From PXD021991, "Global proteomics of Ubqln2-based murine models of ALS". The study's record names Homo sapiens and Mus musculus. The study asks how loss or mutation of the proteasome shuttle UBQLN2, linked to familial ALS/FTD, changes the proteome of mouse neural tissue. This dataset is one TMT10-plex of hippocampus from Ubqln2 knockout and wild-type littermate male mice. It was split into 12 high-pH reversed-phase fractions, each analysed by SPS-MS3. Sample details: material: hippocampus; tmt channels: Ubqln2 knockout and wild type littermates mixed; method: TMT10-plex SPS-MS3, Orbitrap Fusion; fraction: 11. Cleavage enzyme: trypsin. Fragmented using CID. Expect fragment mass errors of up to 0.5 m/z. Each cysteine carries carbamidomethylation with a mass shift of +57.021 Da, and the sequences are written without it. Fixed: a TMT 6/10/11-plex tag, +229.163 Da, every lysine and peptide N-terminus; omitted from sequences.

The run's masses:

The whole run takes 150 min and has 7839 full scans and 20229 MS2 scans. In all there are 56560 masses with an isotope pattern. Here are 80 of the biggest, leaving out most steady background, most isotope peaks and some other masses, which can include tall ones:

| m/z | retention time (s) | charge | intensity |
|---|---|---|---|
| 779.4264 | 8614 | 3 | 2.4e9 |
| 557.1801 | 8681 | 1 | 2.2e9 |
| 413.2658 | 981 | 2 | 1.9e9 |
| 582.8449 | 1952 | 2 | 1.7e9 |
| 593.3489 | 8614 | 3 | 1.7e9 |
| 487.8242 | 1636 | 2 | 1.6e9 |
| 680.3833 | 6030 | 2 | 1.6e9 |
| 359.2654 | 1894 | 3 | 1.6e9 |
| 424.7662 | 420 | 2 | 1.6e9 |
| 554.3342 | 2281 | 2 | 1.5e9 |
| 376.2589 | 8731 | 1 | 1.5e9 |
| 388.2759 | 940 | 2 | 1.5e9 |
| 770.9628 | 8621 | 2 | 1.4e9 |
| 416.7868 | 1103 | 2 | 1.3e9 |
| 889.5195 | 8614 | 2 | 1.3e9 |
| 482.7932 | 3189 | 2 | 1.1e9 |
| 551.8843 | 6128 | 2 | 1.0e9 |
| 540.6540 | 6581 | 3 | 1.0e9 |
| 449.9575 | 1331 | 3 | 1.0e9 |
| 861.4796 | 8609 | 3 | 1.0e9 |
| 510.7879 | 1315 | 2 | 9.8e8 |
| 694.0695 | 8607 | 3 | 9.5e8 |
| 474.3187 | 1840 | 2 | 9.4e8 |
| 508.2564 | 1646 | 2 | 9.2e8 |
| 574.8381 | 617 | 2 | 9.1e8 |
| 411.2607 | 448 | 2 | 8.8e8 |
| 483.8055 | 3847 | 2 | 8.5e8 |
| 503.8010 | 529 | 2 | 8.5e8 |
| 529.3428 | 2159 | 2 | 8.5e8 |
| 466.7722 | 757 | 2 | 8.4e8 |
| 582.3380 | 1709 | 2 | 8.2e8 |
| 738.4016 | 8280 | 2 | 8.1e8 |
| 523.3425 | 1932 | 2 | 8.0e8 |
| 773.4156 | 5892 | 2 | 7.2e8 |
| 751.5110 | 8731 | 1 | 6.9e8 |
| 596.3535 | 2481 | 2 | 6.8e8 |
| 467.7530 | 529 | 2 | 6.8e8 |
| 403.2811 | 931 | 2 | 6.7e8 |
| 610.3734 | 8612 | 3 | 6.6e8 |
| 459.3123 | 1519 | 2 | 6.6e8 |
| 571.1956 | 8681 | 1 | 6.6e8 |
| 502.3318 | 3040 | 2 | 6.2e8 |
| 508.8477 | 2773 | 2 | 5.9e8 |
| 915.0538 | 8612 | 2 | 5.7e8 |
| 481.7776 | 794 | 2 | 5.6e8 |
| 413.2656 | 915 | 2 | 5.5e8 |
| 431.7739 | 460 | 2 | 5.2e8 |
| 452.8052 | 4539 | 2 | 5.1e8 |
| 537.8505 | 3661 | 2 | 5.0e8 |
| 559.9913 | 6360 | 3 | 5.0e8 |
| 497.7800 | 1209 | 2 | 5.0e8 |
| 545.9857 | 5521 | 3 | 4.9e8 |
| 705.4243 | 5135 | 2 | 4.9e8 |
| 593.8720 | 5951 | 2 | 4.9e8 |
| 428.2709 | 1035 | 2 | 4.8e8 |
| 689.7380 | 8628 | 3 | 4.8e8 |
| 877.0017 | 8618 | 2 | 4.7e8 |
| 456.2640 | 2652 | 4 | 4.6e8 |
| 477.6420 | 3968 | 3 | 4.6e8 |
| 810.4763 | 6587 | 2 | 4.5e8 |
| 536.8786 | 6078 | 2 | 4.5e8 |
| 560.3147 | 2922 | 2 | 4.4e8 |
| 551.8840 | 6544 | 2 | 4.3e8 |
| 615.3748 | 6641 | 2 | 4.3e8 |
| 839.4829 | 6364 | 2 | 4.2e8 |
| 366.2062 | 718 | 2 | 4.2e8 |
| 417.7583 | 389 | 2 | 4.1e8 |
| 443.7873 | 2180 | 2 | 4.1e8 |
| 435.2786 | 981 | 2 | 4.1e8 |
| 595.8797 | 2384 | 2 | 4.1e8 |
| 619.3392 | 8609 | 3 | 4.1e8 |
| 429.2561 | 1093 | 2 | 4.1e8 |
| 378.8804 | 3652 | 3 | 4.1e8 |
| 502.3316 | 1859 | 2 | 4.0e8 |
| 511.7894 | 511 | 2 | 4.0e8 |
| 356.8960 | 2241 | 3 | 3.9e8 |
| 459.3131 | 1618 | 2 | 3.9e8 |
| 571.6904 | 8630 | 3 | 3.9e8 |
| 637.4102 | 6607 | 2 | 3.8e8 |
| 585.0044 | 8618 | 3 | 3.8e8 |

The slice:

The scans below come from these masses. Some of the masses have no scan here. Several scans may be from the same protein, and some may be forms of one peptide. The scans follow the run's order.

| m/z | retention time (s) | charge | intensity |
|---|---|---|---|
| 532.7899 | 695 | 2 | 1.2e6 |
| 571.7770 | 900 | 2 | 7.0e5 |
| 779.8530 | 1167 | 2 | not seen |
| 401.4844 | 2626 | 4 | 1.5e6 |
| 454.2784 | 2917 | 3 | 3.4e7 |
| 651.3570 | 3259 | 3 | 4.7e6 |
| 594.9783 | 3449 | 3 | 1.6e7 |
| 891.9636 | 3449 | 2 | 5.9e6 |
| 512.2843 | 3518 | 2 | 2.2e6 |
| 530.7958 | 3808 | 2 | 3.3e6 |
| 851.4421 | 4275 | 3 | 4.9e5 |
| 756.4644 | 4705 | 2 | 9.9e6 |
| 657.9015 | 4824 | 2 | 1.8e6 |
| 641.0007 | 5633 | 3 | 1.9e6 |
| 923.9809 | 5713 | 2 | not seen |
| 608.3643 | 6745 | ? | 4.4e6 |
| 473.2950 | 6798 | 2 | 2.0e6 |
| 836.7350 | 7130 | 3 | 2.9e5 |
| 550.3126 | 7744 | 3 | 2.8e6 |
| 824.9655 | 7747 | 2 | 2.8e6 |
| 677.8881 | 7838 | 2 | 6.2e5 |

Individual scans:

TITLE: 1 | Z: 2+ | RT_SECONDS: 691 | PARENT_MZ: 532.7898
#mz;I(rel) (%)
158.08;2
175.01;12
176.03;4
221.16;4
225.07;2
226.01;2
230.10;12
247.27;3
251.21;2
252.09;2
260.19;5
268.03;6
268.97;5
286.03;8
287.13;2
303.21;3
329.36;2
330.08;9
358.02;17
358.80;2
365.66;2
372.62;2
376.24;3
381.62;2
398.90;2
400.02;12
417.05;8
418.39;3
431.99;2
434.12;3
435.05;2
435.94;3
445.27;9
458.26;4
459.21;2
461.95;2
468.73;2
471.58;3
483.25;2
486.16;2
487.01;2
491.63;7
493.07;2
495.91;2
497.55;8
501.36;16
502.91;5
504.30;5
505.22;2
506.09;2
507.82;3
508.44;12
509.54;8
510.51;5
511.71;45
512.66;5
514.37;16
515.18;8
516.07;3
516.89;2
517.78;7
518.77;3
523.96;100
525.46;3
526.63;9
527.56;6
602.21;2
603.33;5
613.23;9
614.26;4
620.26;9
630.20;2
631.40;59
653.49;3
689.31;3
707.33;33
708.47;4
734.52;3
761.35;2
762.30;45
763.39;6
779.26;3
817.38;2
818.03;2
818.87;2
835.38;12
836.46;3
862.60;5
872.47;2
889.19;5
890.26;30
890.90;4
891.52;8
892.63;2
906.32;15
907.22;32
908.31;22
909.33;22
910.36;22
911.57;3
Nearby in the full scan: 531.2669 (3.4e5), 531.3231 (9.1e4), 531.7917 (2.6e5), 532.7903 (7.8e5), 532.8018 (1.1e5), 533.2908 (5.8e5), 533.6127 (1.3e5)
Suggested sequence: QSSVMQR (prob. 90%)
Protein: Nuclear pore complex protein Nup160 (Nup160, Q9Z0W3)
Identified fragments: 175.01 (y_1); 286.03 (y_2-17); 303.21 (y_2); 330.08 (a_1); 358.02 (b_1); 434.12 (y_3); 445.27 (b_2); 504.30 (a_3); 514.37 (b_3-18); 523.96 (precursor-18^2); 613.23 (b_4-18); 620.26 (y_5); 631.40 (b_4); 689.31 (y_6-18); 707.33 (y_6); 708.47 (y_6 iso1); 762.30 (b_5); 763.39 (b_5 iso1); 890.26 (b_6)

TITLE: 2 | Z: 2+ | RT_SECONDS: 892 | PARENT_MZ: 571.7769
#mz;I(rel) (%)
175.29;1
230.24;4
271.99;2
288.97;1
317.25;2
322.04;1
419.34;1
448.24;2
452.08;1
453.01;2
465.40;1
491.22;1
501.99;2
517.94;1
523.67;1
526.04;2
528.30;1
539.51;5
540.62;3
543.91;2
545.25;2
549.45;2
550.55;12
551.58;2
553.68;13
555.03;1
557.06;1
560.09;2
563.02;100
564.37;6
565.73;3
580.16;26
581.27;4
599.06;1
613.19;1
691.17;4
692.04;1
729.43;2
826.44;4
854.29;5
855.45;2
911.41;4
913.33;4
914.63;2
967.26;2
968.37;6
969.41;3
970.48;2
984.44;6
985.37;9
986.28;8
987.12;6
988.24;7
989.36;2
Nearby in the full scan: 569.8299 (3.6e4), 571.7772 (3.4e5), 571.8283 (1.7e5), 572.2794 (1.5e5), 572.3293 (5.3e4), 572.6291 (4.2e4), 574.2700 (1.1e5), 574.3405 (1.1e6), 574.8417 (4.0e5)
Suggested sequence: SMDQYGGR (prob. 99%)
Protein: Protein bassoon (Bsn, O88737)
Identified fragments: 271.99 (y_3-17); 317.25 (b_1); 448.24 (b_2); 580.16 (y_5); 581.27 (y_5 iso1); 691.17 (b_4); 692.04 (b_4 iso1); 854.29 (b_5); 855.45 (b_5 iso1); 911.41 (b_6); 968.37 (b_7); 969.41 (b_7 iso1)

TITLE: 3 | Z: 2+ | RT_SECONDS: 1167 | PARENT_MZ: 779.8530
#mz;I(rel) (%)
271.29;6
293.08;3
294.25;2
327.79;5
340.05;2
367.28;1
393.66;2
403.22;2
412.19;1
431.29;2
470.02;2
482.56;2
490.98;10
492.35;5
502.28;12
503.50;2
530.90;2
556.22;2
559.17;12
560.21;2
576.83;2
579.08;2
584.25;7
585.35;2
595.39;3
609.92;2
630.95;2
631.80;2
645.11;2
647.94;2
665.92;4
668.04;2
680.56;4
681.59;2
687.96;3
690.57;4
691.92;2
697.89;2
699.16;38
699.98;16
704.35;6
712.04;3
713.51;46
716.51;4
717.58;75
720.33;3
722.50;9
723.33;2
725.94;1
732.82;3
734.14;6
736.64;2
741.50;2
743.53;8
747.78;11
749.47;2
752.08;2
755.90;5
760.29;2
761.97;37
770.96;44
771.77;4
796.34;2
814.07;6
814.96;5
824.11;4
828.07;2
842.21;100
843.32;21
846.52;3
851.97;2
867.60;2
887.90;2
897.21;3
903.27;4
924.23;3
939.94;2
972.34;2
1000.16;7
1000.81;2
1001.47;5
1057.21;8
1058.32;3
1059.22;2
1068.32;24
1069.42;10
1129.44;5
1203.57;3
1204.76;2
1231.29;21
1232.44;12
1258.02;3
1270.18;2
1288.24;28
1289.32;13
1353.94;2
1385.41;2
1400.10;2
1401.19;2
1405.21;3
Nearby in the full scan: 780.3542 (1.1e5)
Suggested sequence: GGSAGPGEPEYGHD (prob. 99%)
Protein: AP-3 complex subunit beta-2 (Ap3b2, Q9JME5)
Identified fragments: 327.79 (y_3); 490.98 (y_4); 502.28 (b_4); 559.17 (b_5); 560.21 (b_5 iso1); 699.16 (y_6-18); 699.98 (y_6-18 iso1); 713.51 (b_13^2 or b_7); 770.96 (precursor-18^2); 824.11 (b_8-18); 842.21 (b_8); 843.32 (b_8 iso1); 903.27 (y_8); 1000.16 (y_9); 1057.21 (y_10); 1058.32 (y_10 iso1); 1068.32 (b_10); 1069.42 (b_10 iso1); 1231.29 (b_11); 1232.44 (b_11 iso1); 1288.24 (b_12); 1289.32 (b_12 iso1)

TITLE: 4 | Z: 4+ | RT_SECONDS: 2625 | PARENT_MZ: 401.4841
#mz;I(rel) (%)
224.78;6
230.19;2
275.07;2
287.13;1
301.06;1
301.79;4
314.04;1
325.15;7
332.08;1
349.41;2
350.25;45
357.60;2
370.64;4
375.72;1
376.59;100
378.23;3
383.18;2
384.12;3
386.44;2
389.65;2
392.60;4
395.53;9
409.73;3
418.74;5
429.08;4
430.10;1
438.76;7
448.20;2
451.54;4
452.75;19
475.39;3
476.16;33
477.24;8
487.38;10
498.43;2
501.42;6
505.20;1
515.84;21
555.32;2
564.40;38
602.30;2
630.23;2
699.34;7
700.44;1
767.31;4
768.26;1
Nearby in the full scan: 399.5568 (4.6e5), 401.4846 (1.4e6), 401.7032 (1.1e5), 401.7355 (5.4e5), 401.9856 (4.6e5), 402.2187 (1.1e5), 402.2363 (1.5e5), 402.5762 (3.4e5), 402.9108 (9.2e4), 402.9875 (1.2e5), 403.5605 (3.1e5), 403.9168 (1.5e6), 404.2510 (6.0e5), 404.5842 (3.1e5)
Suggested sequence: FVPGHHPPEK (prob. 99%)
Protein: Heat shock 70 kDa protein 12B (Hspa12b, Q9CZJ2)
Identified fragments: 350.25 (y_4^2); 376.59 (y_8^3); 384.12 (b_5^2); 418.74 (y_5^2); 452.75 (b_6^2); 476.16 (b_2); 477.24 (b_2 iso1); 487.38 (y_6^2); 501.42 (b_7^2); 515.84 (y_7^2); 564.40 (y_8^2); 630.23 (b_4); 699.34 (y_4); 700.44 (y_4 iso1); 767.31 (b_5); 768.26 (b_5 iso1)

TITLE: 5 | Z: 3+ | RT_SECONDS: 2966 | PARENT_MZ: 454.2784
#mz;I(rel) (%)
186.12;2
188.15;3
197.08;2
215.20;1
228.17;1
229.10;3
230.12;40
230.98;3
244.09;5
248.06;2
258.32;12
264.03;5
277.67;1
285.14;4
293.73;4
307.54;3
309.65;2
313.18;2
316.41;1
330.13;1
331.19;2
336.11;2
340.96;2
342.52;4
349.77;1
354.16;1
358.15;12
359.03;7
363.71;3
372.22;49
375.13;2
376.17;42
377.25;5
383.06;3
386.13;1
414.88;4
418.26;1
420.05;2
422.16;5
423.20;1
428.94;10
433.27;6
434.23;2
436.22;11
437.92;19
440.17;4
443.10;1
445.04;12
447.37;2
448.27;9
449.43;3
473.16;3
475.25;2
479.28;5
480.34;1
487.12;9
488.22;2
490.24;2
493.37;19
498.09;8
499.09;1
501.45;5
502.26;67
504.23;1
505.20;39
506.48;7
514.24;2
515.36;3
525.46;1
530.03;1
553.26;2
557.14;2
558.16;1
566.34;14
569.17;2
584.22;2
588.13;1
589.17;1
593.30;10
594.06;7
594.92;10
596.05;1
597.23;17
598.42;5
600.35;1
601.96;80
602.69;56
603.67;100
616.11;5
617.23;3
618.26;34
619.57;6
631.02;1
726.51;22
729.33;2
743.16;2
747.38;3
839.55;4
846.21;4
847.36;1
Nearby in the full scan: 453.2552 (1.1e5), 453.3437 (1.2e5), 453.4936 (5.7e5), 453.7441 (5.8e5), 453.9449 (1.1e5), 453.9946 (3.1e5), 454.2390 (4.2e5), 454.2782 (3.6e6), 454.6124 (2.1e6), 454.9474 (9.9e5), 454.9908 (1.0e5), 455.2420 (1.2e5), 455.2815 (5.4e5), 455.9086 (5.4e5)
Suggested sequence: ERVELEK (prob. 90%); alternatively REVELEK (prob. 5%)
The evidence is split between these peptides.
Protein: Protein bassoon (Bsn, O88737)
Identified fragments for the first candidate: 258.32 (b_2^2); 358.15 (y_1-18); 372.22 (b_4^2); 376.17 (y_1); 377.25 (y_1 iso1); 428.94 (b_5^2); 448.27 (precursor-18^3); 487.12 (a_2 or y_2-18); 493.37 (b_6^2); 498.09 (b_2-17); 499.09 (b_2-17 iso1); 502.26 (y_6^2); 505.20 (y_2); 515.36 (b_2); 597.23 (b_3-17); 598.42 (b_3-17 iso1); 618.26 (y_3); 747.38 (y_4)

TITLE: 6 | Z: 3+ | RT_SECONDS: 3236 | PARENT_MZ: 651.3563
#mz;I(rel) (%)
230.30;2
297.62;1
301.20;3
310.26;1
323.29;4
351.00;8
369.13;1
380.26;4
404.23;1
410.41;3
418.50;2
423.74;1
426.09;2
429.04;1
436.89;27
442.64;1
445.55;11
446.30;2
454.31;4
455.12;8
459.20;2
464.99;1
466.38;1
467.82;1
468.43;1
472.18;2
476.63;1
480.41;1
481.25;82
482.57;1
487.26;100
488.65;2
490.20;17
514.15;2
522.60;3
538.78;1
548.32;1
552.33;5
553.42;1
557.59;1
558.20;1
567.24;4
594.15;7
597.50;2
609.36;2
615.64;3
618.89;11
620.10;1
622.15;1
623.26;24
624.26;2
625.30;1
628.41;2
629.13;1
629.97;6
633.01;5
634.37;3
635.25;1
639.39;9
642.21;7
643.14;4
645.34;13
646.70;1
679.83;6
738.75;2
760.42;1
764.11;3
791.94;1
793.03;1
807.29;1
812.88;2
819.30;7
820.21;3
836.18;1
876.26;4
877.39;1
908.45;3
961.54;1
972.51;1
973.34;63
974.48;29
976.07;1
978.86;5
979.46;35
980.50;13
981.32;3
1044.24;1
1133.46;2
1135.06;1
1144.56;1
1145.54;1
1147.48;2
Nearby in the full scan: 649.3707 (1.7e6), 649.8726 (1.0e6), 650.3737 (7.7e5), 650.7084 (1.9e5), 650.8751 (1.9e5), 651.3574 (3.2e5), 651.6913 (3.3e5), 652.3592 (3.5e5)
Suggested sequence: PQPGPTTAPGPQPAGPPR (prob. 99%)
Protein: Protein bassoon (Bsn, O88737)
Identified fragments: 351.00 (y_3-18); 455.12 (b_2); 487.26 (y_10^2); 490.20 (b_8^2); 522.60 (y_11^2); 552.33 (b_3); 553.42 (b_3 iso1); 567.24 (b_10^2); 594.15 (y_6); 645.34 (precursor-18^3); 679.83 (b_12^2); 819.30 (y_8); 820.21 (y_8 iso1); 876.26 (y_9); 877.39 (y_9 iso1); 908.45 (b_7); 973.34 (y_10); 974.48 (y_10 iso1); 979.46 (b_8); 980.50 (b_8 iso1); 1133.46 (b_10)

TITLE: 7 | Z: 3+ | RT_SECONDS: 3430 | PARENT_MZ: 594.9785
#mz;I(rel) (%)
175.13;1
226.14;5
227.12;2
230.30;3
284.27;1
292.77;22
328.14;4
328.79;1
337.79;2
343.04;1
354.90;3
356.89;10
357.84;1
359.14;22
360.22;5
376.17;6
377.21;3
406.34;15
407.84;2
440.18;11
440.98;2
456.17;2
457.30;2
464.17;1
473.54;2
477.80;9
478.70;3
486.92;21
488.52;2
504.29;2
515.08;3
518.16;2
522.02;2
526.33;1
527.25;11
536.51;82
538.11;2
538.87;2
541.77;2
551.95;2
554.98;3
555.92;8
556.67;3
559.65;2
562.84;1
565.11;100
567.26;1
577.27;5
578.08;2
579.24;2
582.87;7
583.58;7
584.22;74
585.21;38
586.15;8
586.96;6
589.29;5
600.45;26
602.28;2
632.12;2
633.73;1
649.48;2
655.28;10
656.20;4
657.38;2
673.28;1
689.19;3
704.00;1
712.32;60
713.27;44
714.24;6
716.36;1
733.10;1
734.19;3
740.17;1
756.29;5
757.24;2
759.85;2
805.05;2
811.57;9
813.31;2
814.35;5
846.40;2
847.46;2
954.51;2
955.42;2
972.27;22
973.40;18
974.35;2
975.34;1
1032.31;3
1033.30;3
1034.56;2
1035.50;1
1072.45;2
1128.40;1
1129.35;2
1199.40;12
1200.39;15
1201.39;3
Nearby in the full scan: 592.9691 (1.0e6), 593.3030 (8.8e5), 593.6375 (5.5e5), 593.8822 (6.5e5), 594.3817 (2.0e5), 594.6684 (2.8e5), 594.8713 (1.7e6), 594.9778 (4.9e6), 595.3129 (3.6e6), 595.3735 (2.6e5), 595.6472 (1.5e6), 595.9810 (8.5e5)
Suggested sequence: PLSGGDSEVGAPQPSR (prob. 99%)
Protein: Protein bassoon (Bsn, O88737)
Identified fragments: 292.77 (y_5^2 or b_4^2); 328.14 (y_6^2); 356.89 (y_7^2); 359.14 (y_3); 360.22 (y_3 iso1); 406.34 (y_8^2); 440.18 (b_2); 477.80 (b_8-18^2); 486.92 (b_8^2); 527.25 (b_3); 536.51 (b_9^2); 565.11 (b_10^2); 584.22 (y_5 or b_4); 600.45 (b_11^2 or y_12^2); 655.28 (y_6); 656.20 (y_6 iso1); 712.32 (y_7); 756.29 (b_6); 757.24 (b_6 iso1); 972.27 (b_8); 1199.40 (y_12)

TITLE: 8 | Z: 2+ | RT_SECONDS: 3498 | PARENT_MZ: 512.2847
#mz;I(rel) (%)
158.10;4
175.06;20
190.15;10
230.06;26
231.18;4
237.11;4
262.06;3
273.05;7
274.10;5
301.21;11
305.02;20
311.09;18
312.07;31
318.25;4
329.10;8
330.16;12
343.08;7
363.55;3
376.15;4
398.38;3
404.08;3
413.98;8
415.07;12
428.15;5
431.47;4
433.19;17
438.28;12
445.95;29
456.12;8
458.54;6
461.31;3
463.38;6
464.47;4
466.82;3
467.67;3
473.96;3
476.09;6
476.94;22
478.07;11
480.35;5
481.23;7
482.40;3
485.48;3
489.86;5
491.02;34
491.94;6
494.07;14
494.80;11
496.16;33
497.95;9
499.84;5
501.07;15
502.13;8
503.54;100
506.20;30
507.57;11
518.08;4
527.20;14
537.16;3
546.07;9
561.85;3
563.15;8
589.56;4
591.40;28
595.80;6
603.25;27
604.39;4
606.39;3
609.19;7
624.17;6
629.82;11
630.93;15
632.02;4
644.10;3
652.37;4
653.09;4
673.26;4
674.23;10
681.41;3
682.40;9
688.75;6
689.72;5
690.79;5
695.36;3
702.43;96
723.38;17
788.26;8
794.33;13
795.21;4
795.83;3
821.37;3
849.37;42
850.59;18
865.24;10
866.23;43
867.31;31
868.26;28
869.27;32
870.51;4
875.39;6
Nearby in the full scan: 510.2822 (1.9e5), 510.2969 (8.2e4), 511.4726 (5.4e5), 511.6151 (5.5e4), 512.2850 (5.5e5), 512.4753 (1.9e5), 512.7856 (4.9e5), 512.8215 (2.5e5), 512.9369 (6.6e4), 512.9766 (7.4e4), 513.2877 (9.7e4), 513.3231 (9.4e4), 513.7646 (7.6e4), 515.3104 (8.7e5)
Suggested sequence: ANMGVFR (prob. 95%)
Protein: TBC1 domain family member 13 (Tbc1d13, Q8R3D1)
Identified fragments: 175.06 (y_1); 301.21 (b_1); 305.02 (y_5^2 or y_2-17); 415.07 (b_2); 503.54 (precursor-18^2); 603.25 (b_4); 604.39 (b_4 iso1); 609.19 (y_5); 702.43 (b_5); 723.38 (y_6); 849.37 (b_6)

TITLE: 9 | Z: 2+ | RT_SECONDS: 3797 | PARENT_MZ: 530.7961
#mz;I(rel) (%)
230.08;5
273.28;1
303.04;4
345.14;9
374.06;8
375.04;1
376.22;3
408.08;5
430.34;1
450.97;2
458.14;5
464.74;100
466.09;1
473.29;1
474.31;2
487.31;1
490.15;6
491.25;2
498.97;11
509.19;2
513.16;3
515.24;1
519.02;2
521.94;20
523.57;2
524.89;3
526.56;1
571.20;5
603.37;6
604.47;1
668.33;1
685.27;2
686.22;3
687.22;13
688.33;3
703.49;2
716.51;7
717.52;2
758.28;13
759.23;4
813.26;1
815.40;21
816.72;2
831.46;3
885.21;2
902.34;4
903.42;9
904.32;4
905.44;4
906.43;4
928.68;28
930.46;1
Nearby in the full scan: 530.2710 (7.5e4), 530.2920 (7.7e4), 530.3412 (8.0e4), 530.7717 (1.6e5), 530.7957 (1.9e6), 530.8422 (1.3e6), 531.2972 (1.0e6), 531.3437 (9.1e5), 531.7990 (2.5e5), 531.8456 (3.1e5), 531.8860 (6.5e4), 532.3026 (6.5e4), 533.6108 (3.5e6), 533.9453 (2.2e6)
Suggested sequence: DLLDEAR (prob. 98%)
Protein: Kelch-like protein 8 (Klhl8, P59280)
Identified fragments: 345.14 (b_1); 458.14 (b_2); 490.15 (y_4); 491.25 (y_4 iso1); 521.94 (precursor-18^2); 571.20 (b_3); 603.37 (y_5); 604.47 (y_5 iso1); 686.22 (b_4); 716.51 (y_6); 717.52 (y_6 iso1); 815.40 (b_5)

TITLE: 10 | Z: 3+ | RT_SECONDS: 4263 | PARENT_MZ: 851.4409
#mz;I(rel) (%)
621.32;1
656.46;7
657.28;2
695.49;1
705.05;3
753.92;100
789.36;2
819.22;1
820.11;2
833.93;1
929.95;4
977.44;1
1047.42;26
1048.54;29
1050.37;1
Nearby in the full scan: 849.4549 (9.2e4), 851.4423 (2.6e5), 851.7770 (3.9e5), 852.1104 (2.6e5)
Suggested sequence: SSYGAPPSAPPPPPPPPPQGGSQR (prob. 60%)
Protein: Transmembrane protein 121B (Tmem121b, Q99MX7), if the peptide is right
Identified fragments: 656.46 (y_13^2); 705.05 (y_14^2); 789.36 (y_16^2); 929.95 (y_19^2); 1047.42 (b_9)

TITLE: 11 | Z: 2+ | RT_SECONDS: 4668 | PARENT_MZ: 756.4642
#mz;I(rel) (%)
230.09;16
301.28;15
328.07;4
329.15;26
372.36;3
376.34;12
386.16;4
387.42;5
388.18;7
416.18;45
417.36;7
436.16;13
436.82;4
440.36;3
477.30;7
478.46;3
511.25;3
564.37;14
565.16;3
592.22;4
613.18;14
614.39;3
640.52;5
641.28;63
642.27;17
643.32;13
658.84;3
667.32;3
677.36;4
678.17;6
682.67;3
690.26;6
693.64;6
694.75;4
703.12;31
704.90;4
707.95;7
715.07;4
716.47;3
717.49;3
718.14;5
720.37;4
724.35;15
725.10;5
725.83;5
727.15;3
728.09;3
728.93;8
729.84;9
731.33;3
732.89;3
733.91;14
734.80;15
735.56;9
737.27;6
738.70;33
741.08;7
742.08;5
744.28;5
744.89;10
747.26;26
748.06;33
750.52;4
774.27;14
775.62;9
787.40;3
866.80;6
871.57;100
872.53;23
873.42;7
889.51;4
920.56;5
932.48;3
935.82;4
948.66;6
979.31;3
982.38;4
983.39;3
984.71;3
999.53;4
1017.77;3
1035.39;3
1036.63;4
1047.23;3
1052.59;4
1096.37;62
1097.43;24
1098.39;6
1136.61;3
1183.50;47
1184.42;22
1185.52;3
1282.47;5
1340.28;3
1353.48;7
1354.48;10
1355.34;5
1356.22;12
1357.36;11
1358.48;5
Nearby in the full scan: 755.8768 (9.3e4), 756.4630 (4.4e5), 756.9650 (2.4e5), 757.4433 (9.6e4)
Suggested sequence: VSPQPPLSTK (prob. 99%)
Protein: Protein bassoon (Bsn, O88737)
Identified fragments: 301.28 (a_1); 329.15 (b_1); 376.34 (y_1); 388.18 (a_2); 416.18 (b_2); 417.36 (b_2 iso1); 436.16 (y_6^2); 477.30 (y_2); 564.37 (y_3); 613.18 (a_4); 641.28 (b_4); 642.27 (b_4 iso1); 677.36 (y_4); 720.37 (b_5-18); 747.26 (precursor-18^2); 774.27 (y_5); 871.57 (y_6); 872.53 (y_6 iso1); 948.66 (b_7); 999.53 (y_7); 1035.39 (b_8); 1096.37 (y_8); 1097.43 (y_8 iso1); 1136.61 (b_9); 1183.50 (y_9); 1184.42 (y_9 iso1)

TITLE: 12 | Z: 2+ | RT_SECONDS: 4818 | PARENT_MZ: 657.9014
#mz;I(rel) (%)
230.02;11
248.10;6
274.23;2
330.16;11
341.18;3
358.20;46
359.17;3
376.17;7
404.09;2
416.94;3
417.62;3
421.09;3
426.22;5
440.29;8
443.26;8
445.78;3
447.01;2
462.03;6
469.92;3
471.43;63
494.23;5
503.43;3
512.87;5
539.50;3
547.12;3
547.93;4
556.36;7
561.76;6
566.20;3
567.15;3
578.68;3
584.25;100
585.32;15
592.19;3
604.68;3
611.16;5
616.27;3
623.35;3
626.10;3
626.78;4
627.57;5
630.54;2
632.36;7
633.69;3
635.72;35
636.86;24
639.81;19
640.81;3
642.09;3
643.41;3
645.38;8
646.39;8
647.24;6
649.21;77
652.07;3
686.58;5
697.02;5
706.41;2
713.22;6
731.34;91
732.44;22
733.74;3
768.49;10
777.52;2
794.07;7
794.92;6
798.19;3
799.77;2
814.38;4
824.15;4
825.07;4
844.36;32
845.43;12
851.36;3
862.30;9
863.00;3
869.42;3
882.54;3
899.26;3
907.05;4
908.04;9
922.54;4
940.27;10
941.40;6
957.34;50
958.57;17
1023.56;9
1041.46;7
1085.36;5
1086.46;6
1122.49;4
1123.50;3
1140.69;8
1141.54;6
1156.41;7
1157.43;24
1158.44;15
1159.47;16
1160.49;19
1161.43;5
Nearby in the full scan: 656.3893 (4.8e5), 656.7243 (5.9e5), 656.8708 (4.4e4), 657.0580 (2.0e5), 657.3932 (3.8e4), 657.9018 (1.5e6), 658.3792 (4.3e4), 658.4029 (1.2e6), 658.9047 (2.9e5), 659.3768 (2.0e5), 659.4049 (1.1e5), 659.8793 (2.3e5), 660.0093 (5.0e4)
Suggested sequence: QLLPSTATVR (prob. 99%)
Protein: Protein bassoon (Bsn, O88737)
Identified fragments: 330.16 (a_1); 358.20 (b_1); 359.17 (b_1 iso1); 443.26 (a_2); 471.43 (b_2); 556.36 (a_3); 584.25 (b_3); 585.32 (b_3 iso1); 616.27 (y_6-18); 649.21 (precursor-18^2); 731.34 (y_7); 732.44 (y_7 iso1); 768.49 (b_5); 844.36 (y_8); 845.43 (y_8 iso1); 851.36 (b_6-18); 869.42 (b_6); 922.54 (b_7-18); 940.27 (b_7 or y_9-17); 957.34 (y_9); 1023.56 (b_8-18); 1041.46 (b_8); 1122.49 (b_9-18); 1140.69 (b_9); 1141.54 (b_9 iso1)

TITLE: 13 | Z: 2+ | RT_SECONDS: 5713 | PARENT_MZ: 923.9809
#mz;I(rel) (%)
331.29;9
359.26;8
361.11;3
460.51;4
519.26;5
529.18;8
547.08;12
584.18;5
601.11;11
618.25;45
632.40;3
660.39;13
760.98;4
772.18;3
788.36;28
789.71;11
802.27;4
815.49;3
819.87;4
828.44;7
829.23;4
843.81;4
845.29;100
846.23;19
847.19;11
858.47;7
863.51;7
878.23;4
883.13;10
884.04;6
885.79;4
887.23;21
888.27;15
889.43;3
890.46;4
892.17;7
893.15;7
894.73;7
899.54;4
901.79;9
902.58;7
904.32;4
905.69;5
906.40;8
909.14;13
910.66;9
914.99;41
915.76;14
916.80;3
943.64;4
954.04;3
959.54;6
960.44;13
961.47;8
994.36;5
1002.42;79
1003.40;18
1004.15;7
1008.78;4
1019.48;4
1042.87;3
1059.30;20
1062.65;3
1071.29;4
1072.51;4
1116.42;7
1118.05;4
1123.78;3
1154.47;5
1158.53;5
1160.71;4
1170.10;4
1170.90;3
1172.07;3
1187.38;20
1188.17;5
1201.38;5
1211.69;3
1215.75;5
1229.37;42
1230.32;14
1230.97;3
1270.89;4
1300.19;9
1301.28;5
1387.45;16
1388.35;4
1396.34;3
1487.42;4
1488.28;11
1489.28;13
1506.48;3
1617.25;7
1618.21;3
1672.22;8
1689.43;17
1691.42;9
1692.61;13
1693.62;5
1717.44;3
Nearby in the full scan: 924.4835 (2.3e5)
Suggested sequence: ETSLQVDNLPQSMR (prob. 99%)
Protein: Contactin-associated protein like 5-1 (Cntnap5a, Q0V8T9) (or a close relative)
Identified fragments: 331.29 (a_1); 519.26 (a_3); 529.18 (b_3-18); 547.08 (b_3); 601.11 (y_5-17); 618.25 (y_5); 660.39 (b_4); 788.36 (b_5); 845.29 (y_7); 846.23 (y_7 iso1); 887.23 (b_6); 888.27 (b_6 iso1); 914.99 (precursor-18^2); 960.44 (y_8); 961.47 (y_8 iso1); 1002.42 (b_7); 1003.40 (b_7 iso1); 1059.30 (y_9); 1116.42 (b_8); 1187.38 (y_10); 1229.37 (b_9); 1230.32 (b_9 iso1); 1387.45 (y_12); 1388.35 (y_12 iso1)

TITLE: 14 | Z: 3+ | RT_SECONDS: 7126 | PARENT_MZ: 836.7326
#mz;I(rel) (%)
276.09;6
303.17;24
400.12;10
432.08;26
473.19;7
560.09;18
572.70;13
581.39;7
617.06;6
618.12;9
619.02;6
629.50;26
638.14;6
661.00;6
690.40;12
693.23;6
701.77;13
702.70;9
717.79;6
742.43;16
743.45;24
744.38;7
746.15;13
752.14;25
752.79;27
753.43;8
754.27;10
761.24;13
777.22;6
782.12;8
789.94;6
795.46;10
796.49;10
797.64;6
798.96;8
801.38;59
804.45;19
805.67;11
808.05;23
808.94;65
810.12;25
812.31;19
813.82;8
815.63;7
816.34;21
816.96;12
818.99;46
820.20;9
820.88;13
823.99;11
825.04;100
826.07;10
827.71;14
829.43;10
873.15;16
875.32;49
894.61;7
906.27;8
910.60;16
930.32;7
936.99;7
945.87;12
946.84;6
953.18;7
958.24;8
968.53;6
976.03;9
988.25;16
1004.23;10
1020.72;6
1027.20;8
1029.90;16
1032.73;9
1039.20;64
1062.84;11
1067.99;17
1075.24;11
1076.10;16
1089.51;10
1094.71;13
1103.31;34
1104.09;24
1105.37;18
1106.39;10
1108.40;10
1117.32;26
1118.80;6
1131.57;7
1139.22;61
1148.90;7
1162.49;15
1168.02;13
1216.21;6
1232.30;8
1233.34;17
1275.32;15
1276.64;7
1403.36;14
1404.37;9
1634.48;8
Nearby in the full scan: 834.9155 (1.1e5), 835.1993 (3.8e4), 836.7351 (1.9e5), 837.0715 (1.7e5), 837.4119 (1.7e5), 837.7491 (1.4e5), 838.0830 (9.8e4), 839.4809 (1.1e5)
Suggested sequence: GLPSSASDMSLQTEEQWEAGR (prob. 99%)
Protein: Protein bassoon (Bsn, O88737)
Identified fragments: 303.17 (y_3); 400.12 (b_2); 432.08 (y_4); 572.70 (b_10-18^2); 617.06 (y_10^2); 618.12 (y_5); 638.14 (b_11^2); 693.23 (b_12-18^2); 742.43 (b_6); 746.15 (y_6); 752.79 (b_13^2); 801.38 (a_7); 829.43 (b_7); 875.32 (y_7); 936.99 (b_16-18^2); 945.87 (b_16^2); 1004.23 (y_8); 1029.90 (b_17-18^2); 1039.20 (b_17^2); 1103.31 (b_18^2); 1105.37 (y_9); 1106.39 (y_9 iso1); 1139.22 (b_19^2); 1162.49 (b_10); 1233.34 (y_10)

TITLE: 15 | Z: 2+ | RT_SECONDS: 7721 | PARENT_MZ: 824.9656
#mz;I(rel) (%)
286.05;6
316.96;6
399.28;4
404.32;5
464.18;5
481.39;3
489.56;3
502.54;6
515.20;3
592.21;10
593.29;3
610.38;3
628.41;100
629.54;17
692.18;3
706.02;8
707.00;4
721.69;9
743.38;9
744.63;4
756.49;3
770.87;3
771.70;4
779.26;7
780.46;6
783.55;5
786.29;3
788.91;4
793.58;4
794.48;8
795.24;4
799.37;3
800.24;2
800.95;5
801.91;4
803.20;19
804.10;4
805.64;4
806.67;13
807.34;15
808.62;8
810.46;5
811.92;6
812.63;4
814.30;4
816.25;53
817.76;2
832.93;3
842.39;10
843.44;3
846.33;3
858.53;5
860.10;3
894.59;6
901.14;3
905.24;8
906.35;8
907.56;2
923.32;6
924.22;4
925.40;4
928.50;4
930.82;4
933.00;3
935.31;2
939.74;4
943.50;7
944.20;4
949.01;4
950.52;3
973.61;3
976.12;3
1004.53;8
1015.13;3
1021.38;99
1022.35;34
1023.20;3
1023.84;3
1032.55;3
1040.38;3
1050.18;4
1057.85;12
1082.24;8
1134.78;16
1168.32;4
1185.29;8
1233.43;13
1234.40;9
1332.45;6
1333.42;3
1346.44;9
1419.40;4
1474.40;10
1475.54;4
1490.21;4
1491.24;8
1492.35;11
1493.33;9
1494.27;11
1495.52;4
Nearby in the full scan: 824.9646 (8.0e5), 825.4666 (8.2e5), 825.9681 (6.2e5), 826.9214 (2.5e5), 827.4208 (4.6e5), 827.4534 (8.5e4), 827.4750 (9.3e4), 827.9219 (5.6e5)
Suggested sequence: SFQNTVDLVIQR (prob. 99%)
Protein: Leucine-rich repeat-containing protein 7 (Lrrc7, Q80TE7)
Identified fragments: 286.05 (y_2-17); 316.96 (b_1); 464.18 (b_2); 515.20 (y_4); 592.21 (b_3); 610.38 (y_5-18); 628.41 (y_5); 629.54 (y_5 iso1); 743.38 (y_6); 779.26 (a_5); 807.34 (b_5); 816.25 (precursor-18^2); 842.39 (y_7); 843.44 (y_7 iso1); 906.35 (b_6); 943.50 (y_8); 1021.38 (b_7); 1022.35 (b_7 iso1); 1233.43 (b_9); 1234.40 (b_9 iso1); 1346.44 (b_10)

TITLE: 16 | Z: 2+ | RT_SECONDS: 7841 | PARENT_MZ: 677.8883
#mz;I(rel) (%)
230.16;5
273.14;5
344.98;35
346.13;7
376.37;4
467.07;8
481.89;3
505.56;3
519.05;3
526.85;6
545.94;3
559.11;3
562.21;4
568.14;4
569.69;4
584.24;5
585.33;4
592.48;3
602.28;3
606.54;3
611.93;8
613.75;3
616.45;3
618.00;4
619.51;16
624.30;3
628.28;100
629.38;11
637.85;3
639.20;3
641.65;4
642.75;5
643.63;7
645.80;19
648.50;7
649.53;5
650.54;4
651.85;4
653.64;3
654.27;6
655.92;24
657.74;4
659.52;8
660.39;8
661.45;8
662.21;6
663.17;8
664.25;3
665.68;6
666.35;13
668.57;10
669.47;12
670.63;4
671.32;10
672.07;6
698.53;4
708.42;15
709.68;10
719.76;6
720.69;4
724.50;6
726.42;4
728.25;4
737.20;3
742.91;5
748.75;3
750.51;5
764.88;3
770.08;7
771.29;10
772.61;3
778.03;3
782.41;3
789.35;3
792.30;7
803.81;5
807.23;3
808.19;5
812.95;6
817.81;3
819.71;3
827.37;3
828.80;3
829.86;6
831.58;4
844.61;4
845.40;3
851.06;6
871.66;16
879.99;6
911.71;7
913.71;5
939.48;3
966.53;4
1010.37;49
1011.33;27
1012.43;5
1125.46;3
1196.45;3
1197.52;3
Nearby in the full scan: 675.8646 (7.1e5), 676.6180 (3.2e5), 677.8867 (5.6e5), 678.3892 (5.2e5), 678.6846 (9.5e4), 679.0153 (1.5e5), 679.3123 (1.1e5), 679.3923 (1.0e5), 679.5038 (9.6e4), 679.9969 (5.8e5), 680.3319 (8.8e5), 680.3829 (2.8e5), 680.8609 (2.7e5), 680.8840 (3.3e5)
Suggested sequence: DPAAWTPLRV (prob. 95%)
Protein: Hyaluronan and proteoglycan link protein 4 (Hapln4, Q80WM4)
Identified fragments: 344.98 (b_1); 467.07 (y_4-17); 584.24 (b_4); 619.51 (b_9^2); 668.57 (precursor-18^2); 771.29 (y_6); 1010.37 (y_9); 1011.33 (y_9 iso1)

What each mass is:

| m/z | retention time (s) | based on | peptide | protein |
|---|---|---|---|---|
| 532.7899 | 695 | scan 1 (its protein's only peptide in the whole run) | QSSVMQR | Nup160 (rests on one peptide) |
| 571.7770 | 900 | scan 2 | SMDQYGGR | Bsn |
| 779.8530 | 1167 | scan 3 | GGSAGPGEPEYGHD | Ap3b2 |
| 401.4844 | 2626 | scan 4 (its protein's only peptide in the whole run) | FVPGHHPPEK | Hspa12b (rests on one peptide) |
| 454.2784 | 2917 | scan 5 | ERVELEK | Bsn |
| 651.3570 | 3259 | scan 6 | PQPGPTTAPGPQPAGPPR | Bsn |
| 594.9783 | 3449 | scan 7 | PLSGGDSEVGAPQPSR | Bsn |
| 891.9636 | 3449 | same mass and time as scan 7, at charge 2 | PLSGGDSEVGAPQPSR | Bsn |
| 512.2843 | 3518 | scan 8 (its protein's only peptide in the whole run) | ANMGVFR | Tbc1d13 (rests on one peptide) |
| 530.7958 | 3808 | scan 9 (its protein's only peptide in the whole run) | DLLDEAR | Klhl8 (rests on one peptide) |
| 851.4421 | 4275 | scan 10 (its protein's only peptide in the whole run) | SSYGAPPSAPPPPPPPPPQGGSQR (uncertain) | Tmem121b, if the peptide is right (rests on one peptide) |
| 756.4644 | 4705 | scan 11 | VSPQPPLSTK | Bsn |
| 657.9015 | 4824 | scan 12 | QLLPSTATVR | Bsn |
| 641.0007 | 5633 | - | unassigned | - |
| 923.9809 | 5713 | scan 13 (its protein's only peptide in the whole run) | ETSLQVDNLPQSMR | Cntnap5a (or a close relative) (rests on one peptide) |
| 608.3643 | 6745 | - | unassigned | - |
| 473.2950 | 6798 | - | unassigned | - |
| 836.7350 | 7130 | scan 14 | GLPSSASDMSLQTEEQWEAGR | Bsn |
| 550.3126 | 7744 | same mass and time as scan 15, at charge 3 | SFQNTVDLVIQR | Lrrc7 |
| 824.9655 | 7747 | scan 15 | SFQNTVDLVIQR | Lrrc7 |
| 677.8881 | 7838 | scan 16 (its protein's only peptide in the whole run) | DPAAWTPLRV | Hapln4 (rests on one peptide) |

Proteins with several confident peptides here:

- Scans 2, 5, 6, 7, 11, 12 and 14: 7 peptides of Protein bassoon (Bsn, O88737). These scans cover residues 300-309, 1458-1473, 2112-2119, 2184-2193, 2386-2392, 2538-2558 and 3836-3853 of its 3942 residues.